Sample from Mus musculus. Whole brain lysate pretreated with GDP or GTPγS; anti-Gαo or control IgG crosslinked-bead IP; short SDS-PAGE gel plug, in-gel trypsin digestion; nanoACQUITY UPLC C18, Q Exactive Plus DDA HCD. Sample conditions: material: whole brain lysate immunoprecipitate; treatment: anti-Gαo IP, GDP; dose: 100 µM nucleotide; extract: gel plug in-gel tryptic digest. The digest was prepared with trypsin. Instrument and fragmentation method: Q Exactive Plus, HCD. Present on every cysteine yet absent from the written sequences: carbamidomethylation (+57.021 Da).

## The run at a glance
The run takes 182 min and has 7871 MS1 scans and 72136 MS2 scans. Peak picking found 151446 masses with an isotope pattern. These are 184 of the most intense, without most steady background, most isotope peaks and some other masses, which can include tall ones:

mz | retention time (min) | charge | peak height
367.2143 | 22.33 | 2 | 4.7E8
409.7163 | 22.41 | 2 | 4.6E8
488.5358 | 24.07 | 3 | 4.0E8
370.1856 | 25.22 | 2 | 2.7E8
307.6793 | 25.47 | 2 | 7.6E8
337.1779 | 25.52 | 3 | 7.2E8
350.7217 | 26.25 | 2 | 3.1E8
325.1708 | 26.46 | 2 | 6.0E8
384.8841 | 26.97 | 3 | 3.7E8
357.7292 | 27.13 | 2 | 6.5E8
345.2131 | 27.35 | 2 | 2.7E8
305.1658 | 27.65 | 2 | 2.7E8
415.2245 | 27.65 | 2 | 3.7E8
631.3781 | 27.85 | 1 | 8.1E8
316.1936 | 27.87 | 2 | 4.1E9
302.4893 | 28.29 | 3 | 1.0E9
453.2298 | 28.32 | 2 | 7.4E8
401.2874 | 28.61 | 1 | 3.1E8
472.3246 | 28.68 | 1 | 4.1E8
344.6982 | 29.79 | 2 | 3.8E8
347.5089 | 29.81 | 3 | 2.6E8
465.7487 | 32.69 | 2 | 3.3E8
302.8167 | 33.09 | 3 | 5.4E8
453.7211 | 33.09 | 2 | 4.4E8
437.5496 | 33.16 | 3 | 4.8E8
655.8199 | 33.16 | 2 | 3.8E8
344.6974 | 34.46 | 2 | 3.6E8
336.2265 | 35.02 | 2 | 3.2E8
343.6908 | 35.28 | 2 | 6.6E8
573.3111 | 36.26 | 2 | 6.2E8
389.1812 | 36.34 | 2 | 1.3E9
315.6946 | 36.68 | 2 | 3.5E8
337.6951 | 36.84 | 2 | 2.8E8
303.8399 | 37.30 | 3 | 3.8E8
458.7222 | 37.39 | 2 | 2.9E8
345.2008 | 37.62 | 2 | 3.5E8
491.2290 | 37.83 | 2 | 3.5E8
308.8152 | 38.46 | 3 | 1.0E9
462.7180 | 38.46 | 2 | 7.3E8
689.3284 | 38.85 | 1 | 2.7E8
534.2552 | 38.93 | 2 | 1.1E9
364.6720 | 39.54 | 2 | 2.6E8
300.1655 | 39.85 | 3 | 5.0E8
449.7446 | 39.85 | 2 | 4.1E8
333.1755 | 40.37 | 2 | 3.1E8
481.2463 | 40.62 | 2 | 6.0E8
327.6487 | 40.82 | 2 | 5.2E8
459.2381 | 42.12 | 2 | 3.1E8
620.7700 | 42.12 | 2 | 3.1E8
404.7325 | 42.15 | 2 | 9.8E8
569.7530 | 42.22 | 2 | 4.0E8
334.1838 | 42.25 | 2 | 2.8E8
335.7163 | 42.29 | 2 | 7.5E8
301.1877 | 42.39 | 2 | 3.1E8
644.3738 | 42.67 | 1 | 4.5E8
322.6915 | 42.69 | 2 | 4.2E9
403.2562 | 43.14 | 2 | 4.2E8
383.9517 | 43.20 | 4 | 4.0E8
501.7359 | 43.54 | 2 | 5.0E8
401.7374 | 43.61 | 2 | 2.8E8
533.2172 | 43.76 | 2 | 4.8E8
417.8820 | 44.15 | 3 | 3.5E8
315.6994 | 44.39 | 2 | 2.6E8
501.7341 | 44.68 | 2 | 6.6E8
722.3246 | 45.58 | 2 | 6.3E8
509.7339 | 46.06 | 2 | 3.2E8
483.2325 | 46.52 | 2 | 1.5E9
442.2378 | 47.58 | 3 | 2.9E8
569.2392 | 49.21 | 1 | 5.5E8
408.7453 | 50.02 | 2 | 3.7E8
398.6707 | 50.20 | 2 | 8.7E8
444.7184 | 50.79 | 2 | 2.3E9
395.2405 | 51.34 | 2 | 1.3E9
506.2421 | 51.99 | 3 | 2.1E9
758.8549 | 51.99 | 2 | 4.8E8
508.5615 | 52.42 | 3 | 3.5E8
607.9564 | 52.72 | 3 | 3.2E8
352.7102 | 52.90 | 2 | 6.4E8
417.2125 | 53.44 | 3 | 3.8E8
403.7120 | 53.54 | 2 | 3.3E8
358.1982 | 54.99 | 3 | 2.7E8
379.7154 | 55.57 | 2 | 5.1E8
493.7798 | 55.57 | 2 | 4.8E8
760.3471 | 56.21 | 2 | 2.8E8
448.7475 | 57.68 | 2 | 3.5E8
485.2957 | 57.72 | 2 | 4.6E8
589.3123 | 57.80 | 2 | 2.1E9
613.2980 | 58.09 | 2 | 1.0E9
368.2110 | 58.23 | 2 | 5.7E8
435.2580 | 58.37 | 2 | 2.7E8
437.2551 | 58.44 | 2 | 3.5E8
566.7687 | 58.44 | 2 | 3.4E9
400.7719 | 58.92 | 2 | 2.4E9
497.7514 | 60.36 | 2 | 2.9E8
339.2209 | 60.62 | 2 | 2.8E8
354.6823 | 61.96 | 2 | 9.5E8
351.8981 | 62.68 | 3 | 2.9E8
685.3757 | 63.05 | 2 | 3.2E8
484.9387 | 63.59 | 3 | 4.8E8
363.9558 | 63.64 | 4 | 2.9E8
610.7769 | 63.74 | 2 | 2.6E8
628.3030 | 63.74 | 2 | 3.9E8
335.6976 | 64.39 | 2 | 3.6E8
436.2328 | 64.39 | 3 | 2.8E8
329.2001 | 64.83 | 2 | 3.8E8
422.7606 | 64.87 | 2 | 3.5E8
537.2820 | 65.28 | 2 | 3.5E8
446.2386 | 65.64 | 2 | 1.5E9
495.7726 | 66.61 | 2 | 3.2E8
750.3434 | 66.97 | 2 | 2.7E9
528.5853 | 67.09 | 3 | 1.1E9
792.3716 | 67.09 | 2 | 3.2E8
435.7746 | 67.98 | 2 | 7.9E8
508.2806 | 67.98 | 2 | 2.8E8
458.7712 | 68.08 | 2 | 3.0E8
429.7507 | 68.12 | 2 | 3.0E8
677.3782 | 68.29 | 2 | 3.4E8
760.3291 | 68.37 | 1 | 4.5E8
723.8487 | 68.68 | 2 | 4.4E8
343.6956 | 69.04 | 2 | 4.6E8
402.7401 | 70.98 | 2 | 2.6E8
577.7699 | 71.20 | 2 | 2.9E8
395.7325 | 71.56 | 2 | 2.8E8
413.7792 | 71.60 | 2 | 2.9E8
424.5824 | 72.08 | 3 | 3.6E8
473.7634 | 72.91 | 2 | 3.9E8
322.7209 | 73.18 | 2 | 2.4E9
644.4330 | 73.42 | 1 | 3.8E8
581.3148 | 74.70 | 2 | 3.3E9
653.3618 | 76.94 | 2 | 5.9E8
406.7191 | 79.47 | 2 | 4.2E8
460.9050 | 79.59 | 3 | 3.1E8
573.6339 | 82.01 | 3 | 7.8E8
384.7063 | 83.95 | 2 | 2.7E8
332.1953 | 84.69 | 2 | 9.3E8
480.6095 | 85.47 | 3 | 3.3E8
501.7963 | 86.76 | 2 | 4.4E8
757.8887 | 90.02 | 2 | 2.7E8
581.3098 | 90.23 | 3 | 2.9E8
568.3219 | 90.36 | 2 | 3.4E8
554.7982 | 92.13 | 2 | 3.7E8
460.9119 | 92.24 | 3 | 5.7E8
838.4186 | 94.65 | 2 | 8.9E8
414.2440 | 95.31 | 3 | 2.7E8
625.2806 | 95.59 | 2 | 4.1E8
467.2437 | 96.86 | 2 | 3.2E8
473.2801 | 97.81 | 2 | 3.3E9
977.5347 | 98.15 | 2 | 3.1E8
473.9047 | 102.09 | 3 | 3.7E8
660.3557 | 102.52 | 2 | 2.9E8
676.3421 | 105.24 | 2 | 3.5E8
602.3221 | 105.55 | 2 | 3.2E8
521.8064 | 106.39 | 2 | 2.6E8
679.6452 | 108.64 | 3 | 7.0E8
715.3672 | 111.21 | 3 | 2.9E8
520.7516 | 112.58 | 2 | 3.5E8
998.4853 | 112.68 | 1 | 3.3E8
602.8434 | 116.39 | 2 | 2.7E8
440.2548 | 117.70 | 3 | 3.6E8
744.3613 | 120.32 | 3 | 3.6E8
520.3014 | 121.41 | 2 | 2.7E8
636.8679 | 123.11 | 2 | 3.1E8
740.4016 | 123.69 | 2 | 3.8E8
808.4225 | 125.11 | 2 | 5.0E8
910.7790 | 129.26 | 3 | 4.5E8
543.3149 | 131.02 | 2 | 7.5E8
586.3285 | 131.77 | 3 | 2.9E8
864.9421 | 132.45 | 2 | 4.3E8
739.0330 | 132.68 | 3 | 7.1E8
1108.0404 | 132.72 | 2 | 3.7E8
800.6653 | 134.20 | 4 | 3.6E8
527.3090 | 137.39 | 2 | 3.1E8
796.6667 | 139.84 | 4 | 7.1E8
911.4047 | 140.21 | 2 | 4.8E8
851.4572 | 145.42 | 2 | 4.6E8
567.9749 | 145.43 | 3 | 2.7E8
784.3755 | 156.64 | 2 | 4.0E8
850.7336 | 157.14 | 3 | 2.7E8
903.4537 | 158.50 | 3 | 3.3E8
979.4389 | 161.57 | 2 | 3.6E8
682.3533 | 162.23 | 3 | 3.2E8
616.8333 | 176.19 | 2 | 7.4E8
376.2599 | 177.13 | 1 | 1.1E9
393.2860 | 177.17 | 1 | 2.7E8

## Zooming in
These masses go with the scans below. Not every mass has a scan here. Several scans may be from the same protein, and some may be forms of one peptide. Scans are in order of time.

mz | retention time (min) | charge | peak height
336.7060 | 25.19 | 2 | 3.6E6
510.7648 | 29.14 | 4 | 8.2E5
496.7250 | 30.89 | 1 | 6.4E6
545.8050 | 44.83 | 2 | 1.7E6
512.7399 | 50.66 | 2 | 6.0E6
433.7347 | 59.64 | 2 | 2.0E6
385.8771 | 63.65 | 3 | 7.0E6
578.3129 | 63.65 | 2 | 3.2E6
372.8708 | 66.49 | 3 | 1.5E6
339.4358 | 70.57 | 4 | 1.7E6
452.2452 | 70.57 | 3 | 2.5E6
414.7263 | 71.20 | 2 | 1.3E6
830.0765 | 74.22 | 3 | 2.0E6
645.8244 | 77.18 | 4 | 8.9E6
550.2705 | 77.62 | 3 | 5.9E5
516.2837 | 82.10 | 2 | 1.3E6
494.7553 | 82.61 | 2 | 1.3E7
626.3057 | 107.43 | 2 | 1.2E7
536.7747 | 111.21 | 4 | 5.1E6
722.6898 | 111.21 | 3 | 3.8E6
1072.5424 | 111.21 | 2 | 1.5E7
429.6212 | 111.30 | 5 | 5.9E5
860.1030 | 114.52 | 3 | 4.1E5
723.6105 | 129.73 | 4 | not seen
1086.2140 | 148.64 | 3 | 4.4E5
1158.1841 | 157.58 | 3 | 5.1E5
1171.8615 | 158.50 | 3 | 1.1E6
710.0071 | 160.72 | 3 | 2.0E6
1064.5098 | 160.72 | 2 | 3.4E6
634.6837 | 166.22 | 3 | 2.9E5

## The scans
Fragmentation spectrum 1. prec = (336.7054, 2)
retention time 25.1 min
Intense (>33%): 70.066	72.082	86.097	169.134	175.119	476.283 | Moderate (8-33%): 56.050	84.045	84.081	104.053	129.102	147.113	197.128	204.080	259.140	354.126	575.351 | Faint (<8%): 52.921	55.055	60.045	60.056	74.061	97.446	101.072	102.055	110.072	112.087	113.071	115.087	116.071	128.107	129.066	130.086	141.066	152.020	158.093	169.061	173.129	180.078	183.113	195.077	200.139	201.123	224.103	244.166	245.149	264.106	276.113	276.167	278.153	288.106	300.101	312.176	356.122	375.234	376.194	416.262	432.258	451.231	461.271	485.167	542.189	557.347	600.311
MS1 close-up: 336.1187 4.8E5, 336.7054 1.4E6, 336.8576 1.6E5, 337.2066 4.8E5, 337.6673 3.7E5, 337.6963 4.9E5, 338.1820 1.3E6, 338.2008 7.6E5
Annotated peaks: y(1) (147.113); y(5) (476.283); y(6) (575.351); b(2) (197.128); y(1)-H2O (129.102); y(1)-NH3 (130.086); y(6)-H2O (557.347); b(4)-NH3++ (183.113); a(2) (169.134); Imm-S (60.045); Imm-P (70.066); Imm-V (72.082); Imm-K-NH3 (84.081)
Sequence: PVKGGSK (80%) / anything else (20%)

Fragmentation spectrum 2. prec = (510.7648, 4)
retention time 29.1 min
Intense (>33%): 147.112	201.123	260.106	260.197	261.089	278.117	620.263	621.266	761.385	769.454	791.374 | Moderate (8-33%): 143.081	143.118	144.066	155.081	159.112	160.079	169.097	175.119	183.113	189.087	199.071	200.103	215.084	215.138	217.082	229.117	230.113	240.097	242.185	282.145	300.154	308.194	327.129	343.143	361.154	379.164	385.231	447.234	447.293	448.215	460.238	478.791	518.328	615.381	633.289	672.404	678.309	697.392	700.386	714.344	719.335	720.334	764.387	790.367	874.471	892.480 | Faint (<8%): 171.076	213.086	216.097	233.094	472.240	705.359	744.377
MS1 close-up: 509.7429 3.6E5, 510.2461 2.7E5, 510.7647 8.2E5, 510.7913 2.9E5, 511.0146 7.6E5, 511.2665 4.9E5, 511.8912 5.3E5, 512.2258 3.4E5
Annotated peaks: y(1) (147.112); y(4) (447.293); y(5) (518.328); y(6) (615.381); y(6)++ (308.194); y(7) (672.404); y(8) (769.454); y(8)++ (385.231); b(2) (217.082); b(2)-H2O (199.071); b(3)-H2O (327.129); a(2) (189.087)
Sequence: DTQAEKQEQAAAPGPAATKK (90%)
Likely co-fragmented peptide: EVAVGDSEGR (2+, m/z 509.74): y(1) (175.119); b(2) (229.117); b(3) (300.154); y(4) (448.215); y(6) (620.263); y(7) (719.335); y(8) (790.367)

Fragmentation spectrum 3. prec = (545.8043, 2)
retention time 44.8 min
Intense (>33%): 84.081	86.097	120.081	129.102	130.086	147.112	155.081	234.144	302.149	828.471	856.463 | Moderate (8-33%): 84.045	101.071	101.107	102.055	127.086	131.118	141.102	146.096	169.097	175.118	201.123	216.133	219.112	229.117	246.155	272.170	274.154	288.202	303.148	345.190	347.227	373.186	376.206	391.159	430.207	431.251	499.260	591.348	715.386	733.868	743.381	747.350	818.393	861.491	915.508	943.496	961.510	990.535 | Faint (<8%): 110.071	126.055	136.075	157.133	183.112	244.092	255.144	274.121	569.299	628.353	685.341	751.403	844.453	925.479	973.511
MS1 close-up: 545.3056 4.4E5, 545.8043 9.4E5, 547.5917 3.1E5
Annotated peaks: -
Sequence: unassigned

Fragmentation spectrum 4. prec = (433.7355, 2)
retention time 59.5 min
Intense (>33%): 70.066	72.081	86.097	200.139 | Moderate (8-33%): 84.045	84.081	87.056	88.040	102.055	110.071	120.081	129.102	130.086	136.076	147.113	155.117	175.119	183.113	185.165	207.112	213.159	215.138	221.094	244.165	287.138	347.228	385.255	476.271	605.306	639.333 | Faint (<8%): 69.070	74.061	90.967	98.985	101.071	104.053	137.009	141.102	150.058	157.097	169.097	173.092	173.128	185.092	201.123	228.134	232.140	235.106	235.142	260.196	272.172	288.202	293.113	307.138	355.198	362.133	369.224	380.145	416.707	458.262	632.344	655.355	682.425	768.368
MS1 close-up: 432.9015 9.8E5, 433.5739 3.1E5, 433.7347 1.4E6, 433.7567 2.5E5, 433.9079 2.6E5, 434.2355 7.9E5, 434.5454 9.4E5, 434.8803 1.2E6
Annotated peaks: y(1) (147.113); y(2) (260.196); y(3) (347.228); y(4) (476.271); y(5) (639.333); b(2) (228.134); y(1)-H2O (129.102); y(1)-NH3 (130.086); y(4)-H2O (458.262); a(1) (87.056); a(2) (200.139); internal YES-H2O (362.133); internal YES (380.145); Imm-E-H2O (84.045); Imm-K-NH3 (84.081); Imm-L/I (86.097); Imm-E (102.055); Imm-Y (136.076)
Sequence: NLYESIK (99%)

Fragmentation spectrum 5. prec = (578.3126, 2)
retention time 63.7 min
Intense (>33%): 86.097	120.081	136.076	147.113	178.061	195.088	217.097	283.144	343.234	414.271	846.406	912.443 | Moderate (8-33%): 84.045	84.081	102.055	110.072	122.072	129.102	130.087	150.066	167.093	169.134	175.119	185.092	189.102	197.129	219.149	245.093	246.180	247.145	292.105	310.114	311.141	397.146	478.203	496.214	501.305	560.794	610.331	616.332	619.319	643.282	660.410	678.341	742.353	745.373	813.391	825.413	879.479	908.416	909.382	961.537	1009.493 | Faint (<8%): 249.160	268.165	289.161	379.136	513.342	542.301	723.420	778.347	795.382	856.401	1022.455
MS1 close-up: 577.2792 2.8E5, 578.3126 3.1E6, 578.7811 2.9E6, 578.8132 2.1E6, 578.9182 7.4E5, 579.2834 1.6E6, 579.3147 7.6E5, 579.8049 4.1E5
Annotated peaks: y(1) (147.113); y(2) (246.180); y(3) (343.234); y(4) (414.271); y(5) (513.342); y(6) (660.410); y(9) (961.537); b(2) (195.088); b(3) (310.114); b(4) (397.146); b(5) (496.214); b(6) (643.282); b(7) (742.353); b(8) (813.391); y(1)-H2O (129.102); y(1)-NH3 (130.087); b(3)-H2O (292.105); b(4)-H2O (379.136); b(5)-H2O (478.203); b(8)-H2O (795.382); a(2) (167.093); internal PV-CO (169.134); internal PV (197.129); internal VF-CO (219.149); internal VF (247.145); internal VAP (268.165); Imm-K-NH3 (84.081); Imm-H (110.072); Imm-F (120.081)
Sequence: GHDSVFVAPVK (99%)

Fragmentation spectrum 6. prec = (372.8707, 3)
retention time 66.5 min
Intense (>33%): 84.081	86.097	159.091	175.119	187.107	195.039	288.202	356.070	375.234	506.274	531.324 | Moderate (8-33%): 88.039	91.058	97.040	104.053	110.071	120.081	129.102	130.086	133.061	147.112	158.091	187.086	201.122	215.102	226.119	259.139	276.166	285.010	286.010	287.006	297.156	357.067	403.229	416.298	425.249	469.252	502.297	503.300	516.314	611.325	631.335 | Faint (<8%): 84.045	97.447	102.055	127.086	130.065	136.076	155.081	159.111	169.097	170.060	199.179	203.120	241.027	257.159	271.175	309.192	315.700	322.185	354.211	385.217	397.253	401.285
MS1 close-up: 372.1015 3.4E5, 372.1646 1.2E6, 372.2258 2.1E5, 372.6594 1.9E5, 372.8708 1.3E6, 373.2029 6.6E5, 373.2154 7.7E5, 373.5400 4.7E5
Annotated peaks: y(1) (175.119); y(2) (276.166); y(3) (375.234); y(4) (506.274); b(3) (257.159); b(4) (354.211); b(5) (425.249); b(6) (611.325); y(1)-NH3 (158.091); y(2)-NH3 (259.139); b(3)-H2O++ (120.081); b(4)-NH3++ (169.097); a(5) (397.253); internal AGP (226.119); internal AGPA (297.156); Imm-K-NH3 (84.081); Imm-M (104.053); Imm-W (159.091)
Sequence: KAGPAWMVTR (99%)

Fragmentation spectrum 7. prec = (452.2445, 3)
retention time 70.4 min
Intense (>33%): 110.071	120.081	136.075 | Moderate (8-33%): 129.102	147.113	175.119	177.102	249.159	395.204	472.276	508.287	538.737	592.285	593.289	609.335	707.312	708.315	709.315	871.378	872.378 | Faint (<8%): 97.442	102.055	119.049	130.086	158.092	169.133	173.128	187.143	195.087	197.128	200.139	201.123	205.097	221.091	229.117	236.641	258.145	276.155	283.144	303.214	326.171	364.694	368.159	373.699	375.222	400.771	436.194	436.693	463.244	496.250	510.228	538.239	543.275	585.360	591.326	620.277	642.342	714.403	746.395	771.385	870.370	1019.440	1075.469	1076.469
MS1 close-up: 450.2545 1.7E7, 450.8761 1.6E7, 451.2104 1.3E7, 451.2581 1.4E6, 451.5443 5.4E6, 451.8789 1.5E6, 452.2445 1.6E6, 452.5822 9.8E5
Annotated peaks: y(1) (175.119); y(3) (395.204); y(4) (508.287); b(5) (496.250); b(6) (609.335); b(7) (746.395); b(7)++ (373.699); y(1)-NH3 (158.092); b(6)-H2O (591.326); b(7)-H2O++ (364.694); Imm-H (110.071); Imm-Y (136.075)
Sequence: TGHSLLHTLYGR (99%)

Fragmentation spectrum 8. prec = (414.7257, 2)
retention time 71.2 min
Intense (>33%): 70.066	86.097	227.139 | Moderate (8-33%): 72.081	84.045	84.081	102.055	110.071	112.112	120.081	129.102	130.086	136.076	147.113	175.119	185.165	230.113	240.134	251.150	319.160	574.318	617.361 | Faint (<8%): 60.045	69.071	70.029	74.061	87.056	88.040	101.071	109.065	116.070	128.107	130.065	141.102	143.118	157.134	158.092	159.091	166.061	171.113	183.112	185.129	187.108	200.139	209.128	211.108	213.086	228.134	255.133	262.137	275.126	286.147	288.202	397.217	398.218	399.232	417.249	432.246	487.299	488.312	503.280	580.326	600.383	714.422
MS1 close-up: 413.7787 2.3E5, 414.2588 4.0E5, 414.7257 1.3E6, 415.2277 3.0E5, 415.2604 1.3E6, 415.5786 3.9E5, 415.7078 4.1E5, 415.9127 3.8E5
Annotated peaks: -
Sequence: not identified

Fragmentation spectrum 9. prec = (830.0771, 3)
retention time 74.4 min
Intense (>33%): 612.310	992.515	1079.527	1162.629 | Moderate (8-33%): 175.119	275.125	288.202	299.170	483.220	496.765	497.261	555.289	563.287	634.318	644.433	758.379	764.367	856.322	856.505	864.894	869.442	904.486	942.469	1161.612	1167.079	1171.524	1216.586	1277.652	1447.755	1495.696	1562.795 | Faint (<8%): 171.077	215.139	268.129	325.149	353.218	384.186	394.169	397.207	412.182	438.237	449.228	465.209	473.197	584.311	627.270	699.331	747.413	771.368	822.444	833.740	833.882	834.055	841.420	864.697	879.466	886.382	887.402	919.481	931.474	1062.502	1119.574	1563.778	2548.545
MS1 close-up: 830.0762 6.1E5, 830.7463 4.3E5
Annotated peaks: y(1) (175.119); y(10) (1119.574); y(16)++ (904.486); b(8)++ (497.261); b(14)++ (764.367); b(19)++ (1079.527)
Sequence: AHQDTQRRTSMGGTQQQFVVGR (25%) / anything else (75%)

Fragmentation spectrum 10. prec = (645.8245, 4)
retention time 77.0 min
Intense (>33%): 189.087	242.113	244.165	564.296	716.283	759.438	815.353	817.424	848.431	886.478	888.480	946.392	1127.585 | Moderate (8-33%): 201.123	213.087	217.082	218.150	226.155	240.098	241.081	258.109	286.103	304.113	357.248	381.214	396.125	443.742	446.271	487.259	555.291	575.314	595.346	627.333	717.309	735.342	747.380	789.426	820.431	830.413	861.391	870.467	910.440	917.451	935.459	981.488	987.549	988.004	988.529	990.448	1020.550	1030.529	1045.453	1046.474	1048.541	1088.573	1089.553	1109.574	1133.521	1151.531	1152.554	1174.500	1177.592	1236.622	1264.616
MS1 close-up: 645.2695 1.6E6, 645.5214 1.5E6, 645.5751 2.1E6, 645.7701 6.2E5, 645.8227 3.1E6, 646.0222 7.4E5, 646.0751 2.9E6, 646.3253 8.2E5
Annotated peaks: -
Sequence: unknown

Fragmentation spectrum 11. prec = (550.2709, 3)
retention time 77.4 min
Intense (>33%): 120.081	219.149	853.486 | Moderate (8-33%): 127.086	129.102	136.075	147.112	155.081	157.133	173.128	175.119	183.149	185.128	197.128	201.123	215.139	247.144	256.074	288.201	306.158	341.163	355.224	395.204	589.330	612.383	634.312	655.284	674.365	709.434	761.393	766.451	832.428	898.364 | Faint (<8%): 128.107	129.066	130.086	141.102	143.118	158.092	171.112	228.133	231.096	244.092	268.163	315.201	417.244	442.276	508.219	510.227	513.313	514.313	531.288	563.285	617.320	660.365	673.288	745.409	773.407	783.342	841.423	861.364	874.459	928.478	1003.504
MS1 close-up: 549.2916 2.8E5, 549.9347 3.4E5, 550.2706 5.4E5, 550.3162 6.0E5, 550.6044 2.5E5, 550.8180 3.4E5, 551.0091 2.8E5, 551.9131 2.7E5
Annotated peaks: y(1) (175.119); y(3) (395.204); y(4) (510.227); y(5) (673.288); y(7) (861.364); b(5) (589.330); b(6) (660.365); y(1)-NH3 (158.092); y(5)-H2O (655.284); Imm-F (120.081); Imm-Y (136.075)
Sequence: KFVDVAQSTYDYGR (99%)

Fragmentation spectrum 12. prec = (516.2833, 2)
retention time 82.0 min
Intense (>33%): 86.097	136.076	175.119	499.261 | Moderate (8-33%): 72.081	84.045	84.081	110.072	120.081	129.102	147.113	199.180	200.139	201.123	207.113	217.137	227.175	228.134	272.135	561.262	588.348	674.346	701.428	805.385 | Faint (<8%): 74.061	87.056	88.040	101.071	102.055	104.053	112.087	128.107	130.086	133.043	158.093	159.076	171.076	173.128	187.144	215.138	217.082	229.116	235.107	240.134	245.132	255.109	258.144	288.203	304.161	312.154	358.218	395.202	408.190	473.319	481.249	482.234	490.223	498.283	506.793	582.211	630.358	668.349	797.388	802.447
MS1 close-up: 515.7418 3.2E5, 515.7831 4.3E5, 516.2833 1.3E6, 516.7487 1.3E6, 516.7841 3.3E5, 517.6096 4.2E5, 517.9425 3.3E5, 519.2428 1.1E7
Annotated peaks: y(1) (175.119); y(2) (304.161); y(4) (490.223); y(5) (561.262); y(6) (674.346); y(7) (805.385); b(2) (227.175); b(3) (358.218); y(1)-NH3 (158.093); a(2) (199.180); Imm-E-H2O (84.045); Imm-L/I (86.097); Imm-E (102.055); Imm-M (104.053); Imm-R-NH3 (112.087)
Sequence: LLMIAGEER (99%)

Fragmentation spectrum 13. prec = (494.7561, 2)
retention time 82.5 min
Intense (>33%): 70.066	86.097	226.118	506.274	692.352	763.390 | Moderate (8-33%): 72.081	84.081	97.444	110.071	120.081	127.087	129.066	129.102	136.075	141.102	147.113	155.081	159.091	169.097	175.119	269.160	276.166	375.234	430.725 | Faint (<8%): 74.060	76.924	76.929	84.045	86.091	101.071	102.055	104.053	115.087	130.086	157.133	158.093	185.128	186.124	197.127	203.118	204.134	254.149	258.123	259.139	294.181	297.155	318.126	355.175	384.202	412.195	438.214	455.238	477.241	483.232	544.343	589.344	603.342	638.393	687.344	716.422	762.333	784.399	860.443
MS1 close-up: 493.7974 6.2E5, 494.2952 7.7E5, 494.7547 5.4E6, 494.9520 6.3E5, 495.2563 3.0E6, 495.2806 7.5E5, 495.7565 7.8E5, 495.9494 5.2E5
Relative to scan 6, this peptide measures about 128.09 Da lighter. Shared peaks include scan 6's y(1), y(2), y(3) and y(4). Shifted by that mass: that scan's b(3) to 129.066 (b(2) here), b(4) to 226.118 (b(3) here), b(5) to 297.155 (b(4) here), b(6) to 483.232 (b(5) here).
Annotated peaks: y(1) (175.119); y(2) (276.166); y(3) (375.234); y(4) (506.274); y(5) (692.352); y(6) (763.390); y(7) (860.443); y(7)++ (430.725); b(2) (129.066); b(3) (226.118); b(4) (297.155); b(5) (483.232); y(1)-NH3 (158.093); y(2)-NH3 (259.139); a(2) (101.071); a(4) (269.160); a(5) (455.238); internal GP-CO (127.087); internal PA-CO (141.102); internal GP (155.081); internal PA (169.097); internal AW (258.123); internal WM (318.126); internal PAW (355.175); internal GPAW (412.195); Imm-P (70.066); Imm-V (72.081); Imm-T (74.060); Imm-M (104.053); Imm-W (159.091)
Sequence: AGPAWMVTR (99%)

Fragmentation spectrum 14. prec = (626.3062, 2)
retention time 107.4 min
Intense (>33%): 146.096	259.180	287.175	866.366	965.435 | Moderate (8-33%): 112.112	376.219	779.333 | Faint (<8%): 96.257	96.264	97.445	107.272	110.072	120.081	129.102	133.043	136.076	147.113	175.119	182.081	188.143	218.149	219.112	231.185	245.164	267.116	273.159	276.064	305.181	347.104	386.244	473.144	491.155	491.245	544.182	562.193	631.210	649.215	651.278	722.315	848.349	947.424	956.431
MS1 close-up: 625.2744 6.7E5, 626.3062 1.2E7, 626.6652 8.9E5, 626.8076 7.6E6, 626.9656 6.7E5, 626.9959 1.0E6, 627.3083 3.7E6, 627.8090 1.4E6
Annotated peaks: y(1) (147.113); y(2) (218.149); y(3) (305.181); y(4) (376.219); y(5) (491.245); y(6) (651.278); y(7) (722.315); y(8) (779.333); y(9) (866.366); y(10) (965.435); b(2) (287.175); b(3) (386.244); b(9) (947.424); y(1)-H2O (129.102); y(9)-H2O (848.349); a(1) (112.112); a(2) (259.180); internal CD (276.064); internal ACD (347.104); Imm-F (120.081); Imm-C(cam) (133.043)
Sequence: (+26)-LFVSGACDASAK (80%) / anything else (20%)

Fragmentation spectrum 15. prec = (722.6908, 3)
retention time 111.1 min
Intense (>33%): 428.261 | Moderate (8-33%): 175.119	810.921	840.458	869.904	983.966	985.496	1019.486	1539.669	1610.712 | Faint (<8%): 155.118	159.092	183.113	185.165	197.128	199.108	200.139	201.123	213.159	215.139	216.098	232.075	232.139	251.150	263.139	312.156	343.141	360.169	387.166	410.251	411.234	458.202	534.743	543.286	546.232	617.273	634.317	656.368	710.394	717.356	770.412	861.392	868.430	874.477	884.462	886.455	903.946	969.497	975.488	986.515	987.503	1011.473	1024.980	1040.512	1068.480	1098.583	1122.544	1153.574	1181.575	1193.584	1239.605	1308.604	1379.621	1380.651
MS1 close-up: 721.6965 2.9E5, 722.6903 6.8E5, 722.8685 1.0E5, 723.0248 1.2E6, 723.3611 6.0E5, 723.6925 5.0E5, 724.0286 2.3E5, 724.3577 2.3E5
Annotated peaks: -
Sequence: no peptide assigned

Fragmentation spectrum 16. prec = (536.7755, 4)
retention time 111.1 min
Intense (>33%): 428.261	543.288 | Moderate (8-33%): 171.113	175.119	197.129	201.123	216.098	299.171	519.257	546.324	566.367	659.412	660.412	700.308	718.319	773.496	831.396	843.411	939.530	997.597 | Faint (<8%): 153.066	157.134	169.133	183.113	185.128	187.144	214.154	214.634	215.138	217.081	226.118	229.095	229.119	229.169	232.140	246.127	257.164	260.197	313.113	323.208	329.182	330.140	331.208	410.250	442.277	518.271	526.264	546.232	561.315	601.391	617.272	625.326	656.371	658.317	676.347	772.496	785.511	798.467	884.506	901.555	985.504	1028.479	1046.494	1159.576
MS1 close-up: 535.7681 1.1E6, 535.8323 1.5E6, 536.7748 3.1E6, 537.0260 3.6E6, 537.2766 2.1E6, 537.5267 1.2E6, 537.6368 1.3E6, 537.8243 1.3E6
Annotated peaks: y(1) (175.119); y(2) (232.140); y(3) (331.208); y(4) (428.261); y(4)++ (214.634); y(5) (543.288); y(6) (656.371); y(9) (985.504); b(5) (546.232); b(6) (617.272); b(7) (718.319); b(8) (831.396); b(10) (1046.494); b(11) (1159.576); y(4)-H2O (410.250); y(5)-NH3 (526.264); b(2)-NH3 (183.113); b(7)-H2O (700.308); b(10)-H2O (1028.479); internal PV-CO (169.133); internal TL-CO (187.144); internal PV (197.129); internal LS (201.123); internal TL (215.138); internal SQ (216.098); internal NN (229.095); internal ID (229.119); internal LSQ (329.182); internal TNN (330.140)
Sequence: KACADATLSQITNNIDPVGR (99%)
Likely co-fragmented peptide: GLQILGQTLK (2+, m/z 535.83): b(2) (171.113); y(2) (260.197); b(3) (299.171); y(5) (546.324); y(6) (659.412); y(7) (772.496)

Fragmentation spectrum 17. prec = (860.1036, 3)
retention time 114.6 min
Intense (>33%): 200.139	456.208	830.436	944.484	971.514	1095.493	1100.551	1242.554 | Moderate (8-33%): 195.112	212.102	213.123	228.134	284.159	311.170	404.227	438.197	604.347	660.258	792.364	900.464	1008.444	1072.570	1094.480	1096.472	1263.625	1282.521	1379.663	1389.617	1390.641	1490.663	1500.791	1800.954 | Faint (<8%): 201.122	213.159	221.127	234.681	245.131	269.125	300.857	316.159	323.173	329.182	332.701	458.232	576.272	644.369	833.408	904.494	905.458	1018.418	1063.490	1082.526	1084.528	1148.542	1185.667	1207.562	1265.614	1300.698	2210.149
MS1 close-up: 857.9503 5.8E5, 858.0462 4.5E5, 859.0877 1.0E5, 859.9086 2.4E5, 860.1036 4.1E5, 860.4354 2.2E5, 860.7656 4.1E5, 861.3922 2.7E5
Annotated peaks: y(5) (604.347); y(7) (830.436); y(8) (944.484); y(9) (1072.570); y(10) (1185.667); y(11) (1300.698); y(13) (1500.791); y(16)++ (900.464)
Sequence: DAPNGPNLPMATVDIKNPEITTNR (90%)

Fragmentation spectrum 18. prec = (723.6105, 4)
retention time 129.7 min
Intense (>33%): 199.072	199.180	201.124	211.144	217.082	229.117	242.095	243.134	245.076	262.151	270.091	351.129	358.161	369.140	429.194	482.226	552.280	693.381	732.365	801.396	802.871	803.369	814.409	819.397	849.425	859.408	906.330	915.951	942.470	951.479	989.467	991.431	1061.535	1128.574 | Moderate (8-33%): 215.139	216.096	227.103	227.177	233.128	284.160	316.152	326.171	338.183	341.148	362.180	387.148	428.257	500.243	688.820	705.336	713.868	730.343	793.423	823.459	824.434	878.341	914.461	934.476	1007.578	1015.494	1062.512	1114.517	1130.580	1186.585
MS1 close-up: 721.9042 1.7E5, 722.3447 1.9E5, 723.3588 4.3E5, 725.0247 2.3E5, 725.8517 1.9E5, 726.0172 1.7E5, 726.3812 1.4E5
Annotated peaks: y(8) (989.467); y(12)++ (688.820); y(14)++ (802.871); y(15)++ (859.408); y(16)++ (915.951); y(17)++ (951.479); y(21)++ (1186.585); b(2) (217.082); b(2)-H2O (199.072); b(4)-H2O (387.148); b(5)-H2O (500.243); b(18)-NH3++ (942.470); internal LDE (358.161); y(14)++ 13C (803.369)
Sequence: ESTSLLDELALINNGSDKGNEQEKER isolated at M+2 (90%)

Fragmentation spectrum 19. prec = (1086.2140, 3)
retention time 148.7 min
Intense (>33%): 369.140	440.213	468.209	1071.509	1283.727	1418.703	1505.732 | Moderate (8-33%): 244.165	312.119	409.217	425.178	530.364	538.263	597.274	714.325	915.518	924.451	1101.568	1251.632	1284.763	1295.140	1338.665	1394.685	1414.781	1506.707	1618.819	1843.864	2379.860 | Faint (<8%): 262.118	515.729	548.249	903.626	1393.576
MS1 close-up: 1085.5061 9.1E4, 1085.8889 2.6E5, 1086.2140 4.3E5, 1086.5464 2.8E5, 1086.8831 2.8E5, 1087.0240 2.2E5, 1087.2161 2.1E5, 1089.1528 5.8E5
Annotated peaks: -
Sequence: unknown

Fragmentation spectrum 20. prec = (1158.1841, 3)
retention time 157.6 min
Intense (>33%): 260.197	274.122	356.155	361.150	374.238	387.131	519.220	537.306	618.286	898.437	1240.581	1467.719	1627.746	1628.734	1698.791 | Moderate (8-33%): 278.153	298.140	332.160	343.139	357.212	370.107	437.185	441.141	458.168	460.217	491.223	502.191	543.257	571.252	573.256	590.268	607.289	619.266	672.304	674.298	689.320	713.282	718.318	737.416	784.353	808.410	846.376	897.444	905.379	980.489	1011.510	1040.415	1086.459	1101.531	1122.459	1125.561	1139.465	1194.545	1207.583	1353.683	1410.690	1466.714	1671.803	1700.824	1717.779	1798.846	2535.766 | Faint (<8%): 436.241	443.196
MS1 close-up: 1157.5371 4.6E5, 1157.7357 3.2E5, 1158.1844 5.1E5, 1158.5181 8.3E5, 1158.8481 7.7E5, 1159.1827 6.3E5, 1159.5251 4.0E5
Annotated peaks: y(2) (260.197); y(3) (374.238); y(4) (537.306); y(6) (737.416); y(7) (897.444); y(9) (1125.561); y(10) (1240.581); y(11) (1353.683); y(12) (1410.690); y(13) (1467.719); y(14) (1627.746); y(15) (1698.791); b(3) (361.150); b(4) (460.217); b(9) (1086.459); y(3)-NH3 (357.212); b(3)-H2O (343.139); b(5)-H2O (573.256); b(6)-H2O (674.298); b(8)-H2O (905.379); b(10)-H2O (1139.465); internal IC (274.122); internal YAP (332.160); internal PSGN (356.155); internal PSGNY (519.220); internal PSGNYV (618.286)
Sequence: SSWVMTCAYAPSGNYVACGGLDN(deam)ICSIYNLK (85%) / anything else (15%)

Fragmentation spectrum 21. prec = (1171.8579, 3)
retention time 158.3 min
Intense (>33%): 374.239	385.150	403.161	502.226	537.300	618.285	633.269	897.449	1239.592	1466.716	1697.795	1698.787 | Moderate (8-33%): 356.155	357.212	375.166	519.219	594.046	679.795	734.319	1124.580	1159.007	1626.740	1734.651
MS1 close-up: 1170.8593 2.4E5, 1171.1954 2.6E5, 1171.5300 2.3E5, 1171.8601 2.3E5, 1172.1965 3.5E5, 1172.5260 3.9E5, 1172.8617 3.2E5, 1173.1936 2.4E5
Annotated peaks: y(3) (374.239); y(4) (537.300); y(7) (897.449); y(9) (1124.580); y(10) (1239.592); y(13) (1466.716); y(14) (1626.740); y(15) (1697.795); b(3) (403.161); b(4) (502.226); b(5) (633.269); b(6) (734.319); y(3)-NH3 (357.212); b(3)-H2O (385.150); a(3) (375.166); internal PSGN (356.155); internal PSGNY (519.219); internal PSGNYV (618.285); y(15) 13C (1698.787)
Sequence: (ac)-SSWVMTCAYAPSGNYVACGGLDNICSIYNLK (40%) / anything else (60%)

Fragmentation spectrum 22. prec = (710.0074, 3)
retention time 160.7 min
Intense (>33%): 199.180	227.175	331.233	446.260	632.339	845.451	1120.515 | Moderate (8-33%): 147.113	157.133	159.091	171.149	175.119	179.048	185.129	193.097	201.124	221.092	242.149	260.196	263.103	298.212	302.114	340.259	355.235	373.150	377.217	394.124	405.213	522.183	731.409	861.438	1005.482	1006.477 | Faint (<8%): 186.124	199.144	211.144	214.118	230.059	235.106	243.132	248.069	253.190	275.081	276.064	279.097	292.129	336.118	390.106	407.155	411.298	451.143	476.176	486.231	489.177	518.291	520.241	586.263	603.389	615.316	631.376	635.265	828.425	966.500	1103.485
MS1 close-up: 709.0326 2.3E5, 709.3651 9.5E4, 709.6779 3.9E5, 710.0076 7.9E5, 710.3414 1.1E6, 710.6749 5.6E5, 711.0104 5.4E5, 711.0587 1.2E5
Annotated peaks: y(1) (147.113); y(2) (260.196); y(3) (331.233); y(4) (446.260); y(5) (632.339); y(6) (731.409); y(7) (845.451); y(8) (1005.482); y(9) (1120.515); b(2) (227.175); b(3) (340.259); b(4) (411.298); b(6) (631.376); b(8) (861.438); y(5)-NH3 (615.316); y(7)-NH3 (828.425); y(9)-NH3 (1103.485); a(2) (199.180); a(6) (603.389); internal LA-CO (157.133); internal LA (185.129); internal NV-CO (186.124); internal GY-CO (193.097); internal NV (214.118); internal GY (221.092); internal DF-CO (235.106); internal LAG (242.149); internal N(deam)C-CO (248.069); internal DF (263.103); internal CN (275.081); internal N(deam)C (276.064); internal YD (279.097); internal AGY (292.129); internal LLA (298.212); internal WD (302.114); internal GYD (336.118); internal LLAG (355.235); internal WDA (373.150); internal N(deam)CN (390.106); internal YDD (394.124); internal LAGY (405.213); internal AGYD (407.155); internal GYDD (451.143); internal WDAL (486.231); internal N(deam)CNV (489.177); Imm-W (159.091); y(8) 13C (1006.477)
Sequence: LLLAGYDDFN(deam)CNVWDALK (98%)

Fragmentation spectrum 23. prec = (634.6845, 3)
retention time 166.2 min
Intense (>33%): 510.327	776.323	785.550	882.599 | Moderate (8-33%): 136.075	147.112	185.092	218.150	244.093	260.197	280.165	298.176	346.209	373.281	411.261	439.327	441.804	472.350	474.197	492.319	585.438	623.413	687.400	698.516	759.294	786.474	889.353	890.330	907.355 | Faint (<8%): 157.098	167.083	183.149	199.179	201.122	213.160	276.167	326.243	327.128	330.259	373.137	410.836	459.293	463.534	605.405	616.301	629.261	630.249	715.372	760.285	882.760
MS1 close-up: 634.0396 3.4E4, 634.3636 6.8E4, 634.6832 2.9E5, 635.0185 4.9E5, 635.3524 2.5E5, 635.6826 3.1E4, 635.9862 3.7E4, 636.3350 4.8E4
Annotated peaks: y(1) (147.112); y(2) (260.197); y(3) (373.281); y(4) (472.350); y(5) (585.438); y(6) (698.516); y(7) (785.550); y(8) (882.599); y(8)++ (441.804); b(7) (776.323); b(8) (907.355); b(6)-H2O (629.261); b(6)-NH3 (630.249); b(7)-NH3 (759.294); b(8)-H2O (889.353); b(8)-NH3 (890.330); internal PS-CO (157.098); internal PS-H2O (167.083); internal PS (185.092); internal SI (201.122); internal LV (213.160); internal NE (244.093); internal LPS-H2O (280.165); internal LPS (298.176); internal ILV (326.243); internal NEE (373.137); internal LPSI (411.261); internal ILVL (439.327); internal PSILV (510.327); internal PSILVL (623.413)
Sequence: FGAQNEEMLPSILVLLK (99%)
Likely co-fragmented peptide: KLPNDFLTSVVDLIGAAK (3+, m/z 634.36): y(2) (218.150); y(4) (346.209); y(5) (459.293); y(7) (687.400); b(6) (715.372); y(8) (786.474)

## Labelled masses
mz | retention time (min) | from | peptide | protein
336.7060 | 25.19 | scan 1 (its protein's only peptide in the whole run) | PVKGGSK (uncertain) | Cd9, if the peptide is right (rests on one peptide)
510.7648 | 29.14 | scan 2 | DTQAEKQEQAAAPGPAATKK | Cend1
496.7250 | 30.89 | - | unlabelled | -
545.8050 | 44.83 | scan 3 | unlabelled | -
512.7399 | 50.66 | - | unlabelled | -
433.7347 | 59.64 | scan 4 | NLYESIK | Cyth1 (or a close relative)
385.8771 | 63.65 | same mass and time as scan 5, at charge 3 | GHDSVFVAPVK | Map6
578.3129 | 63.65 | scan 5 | GHDSVFVAPVK | Map6
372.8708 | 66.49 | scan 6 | KAGPAWMVTR | Map6
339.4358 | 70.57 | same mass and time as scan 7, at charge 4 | TGHSLLHTLYGR | Sdha
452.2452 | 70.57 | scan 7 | TGHSLLHTLYGR | Sdha
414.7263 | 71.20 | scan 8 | unlabelled | -
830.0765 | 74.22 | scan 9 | AHQDTQRRTSMGGTQQQFVVGR (only a guess) | -
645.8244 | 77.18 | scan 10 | unlabelled | -
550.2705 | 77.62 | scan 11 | KFVDVAQSTYDYGR | Sestd1
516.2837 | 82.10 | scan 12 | LLMIAGEER | Cit
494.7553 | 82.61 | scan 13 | AGPAWMVTR | Map6
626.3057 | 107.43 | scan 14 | (+26)-LFVSGACDASAK (uncertain) | Gnb1, if the peptide is right
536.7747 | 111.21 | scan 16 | KACADATLSQITNNIDPVGR | Gnb1
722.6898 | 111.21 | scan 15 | unlabelled | -
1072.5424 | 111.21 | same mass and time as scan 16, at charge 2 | KACADATLSQITNNIDPVGR | Gnb1
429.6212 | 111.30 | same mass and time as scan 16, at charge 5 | KACADATLSQITNNIDPVGR | Gnb1
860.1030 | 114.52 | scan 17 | DAPNGPNLPMATVDIKNPEITTNR | Wasl
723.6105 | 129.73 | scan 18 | ESTSLLDELALINNGSDKGNEQEKER isolated at M+2 | Sestd1
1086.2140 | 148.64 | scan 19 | unlabelled | -
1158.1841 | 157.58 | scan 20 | SSWVMTCAYAPSGNYVACGGLDN(deam)ICSIYNLK | Gnb1 (or a close relative)
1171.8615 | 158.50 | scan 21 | (ac)-SSWVMTCAYAPSGNYVACGGLDNICSIYNLK (only a guess) | Gnb1 (or a close relative), if the peptide is right
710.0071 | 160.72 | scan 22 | LLLAGYDDFN(deam)CNVWDALK | Gnb1
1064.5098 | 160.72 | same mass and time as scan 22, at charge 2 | LLLAGYDDFN(deam)CNVWDALK | Gnb1
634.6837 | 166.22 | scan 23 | FGAQNEEMLPSILVLLK | Copg1

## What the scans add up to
- Scans 5, 6 and 13: 3 peptides of Microtubule-associated protein 6 (Map6, Q7TSJ2). These scans cover residues 238-247 and 786-796 of its 906 residues.
- Scans 11 and 18: 2 peptides of SEC14 domain and spectrin repeat-containing protein 1 (Sestd1, Q80UK0). These scans cover residues 169-194 and 543-556 of its 696 residues.
- Scans 16, 20 and 22: 3 peptides of Guanine nucleotide-binding protein G(I)/G(S)/G(T) subunit beta-1 (Gnb1, P62874). These scans cover residues 23-42, 97-127 and 284-301 of its 340 residues. 1 of the peptides could also come from a close relative. Scans 14 and 21 may belong here too.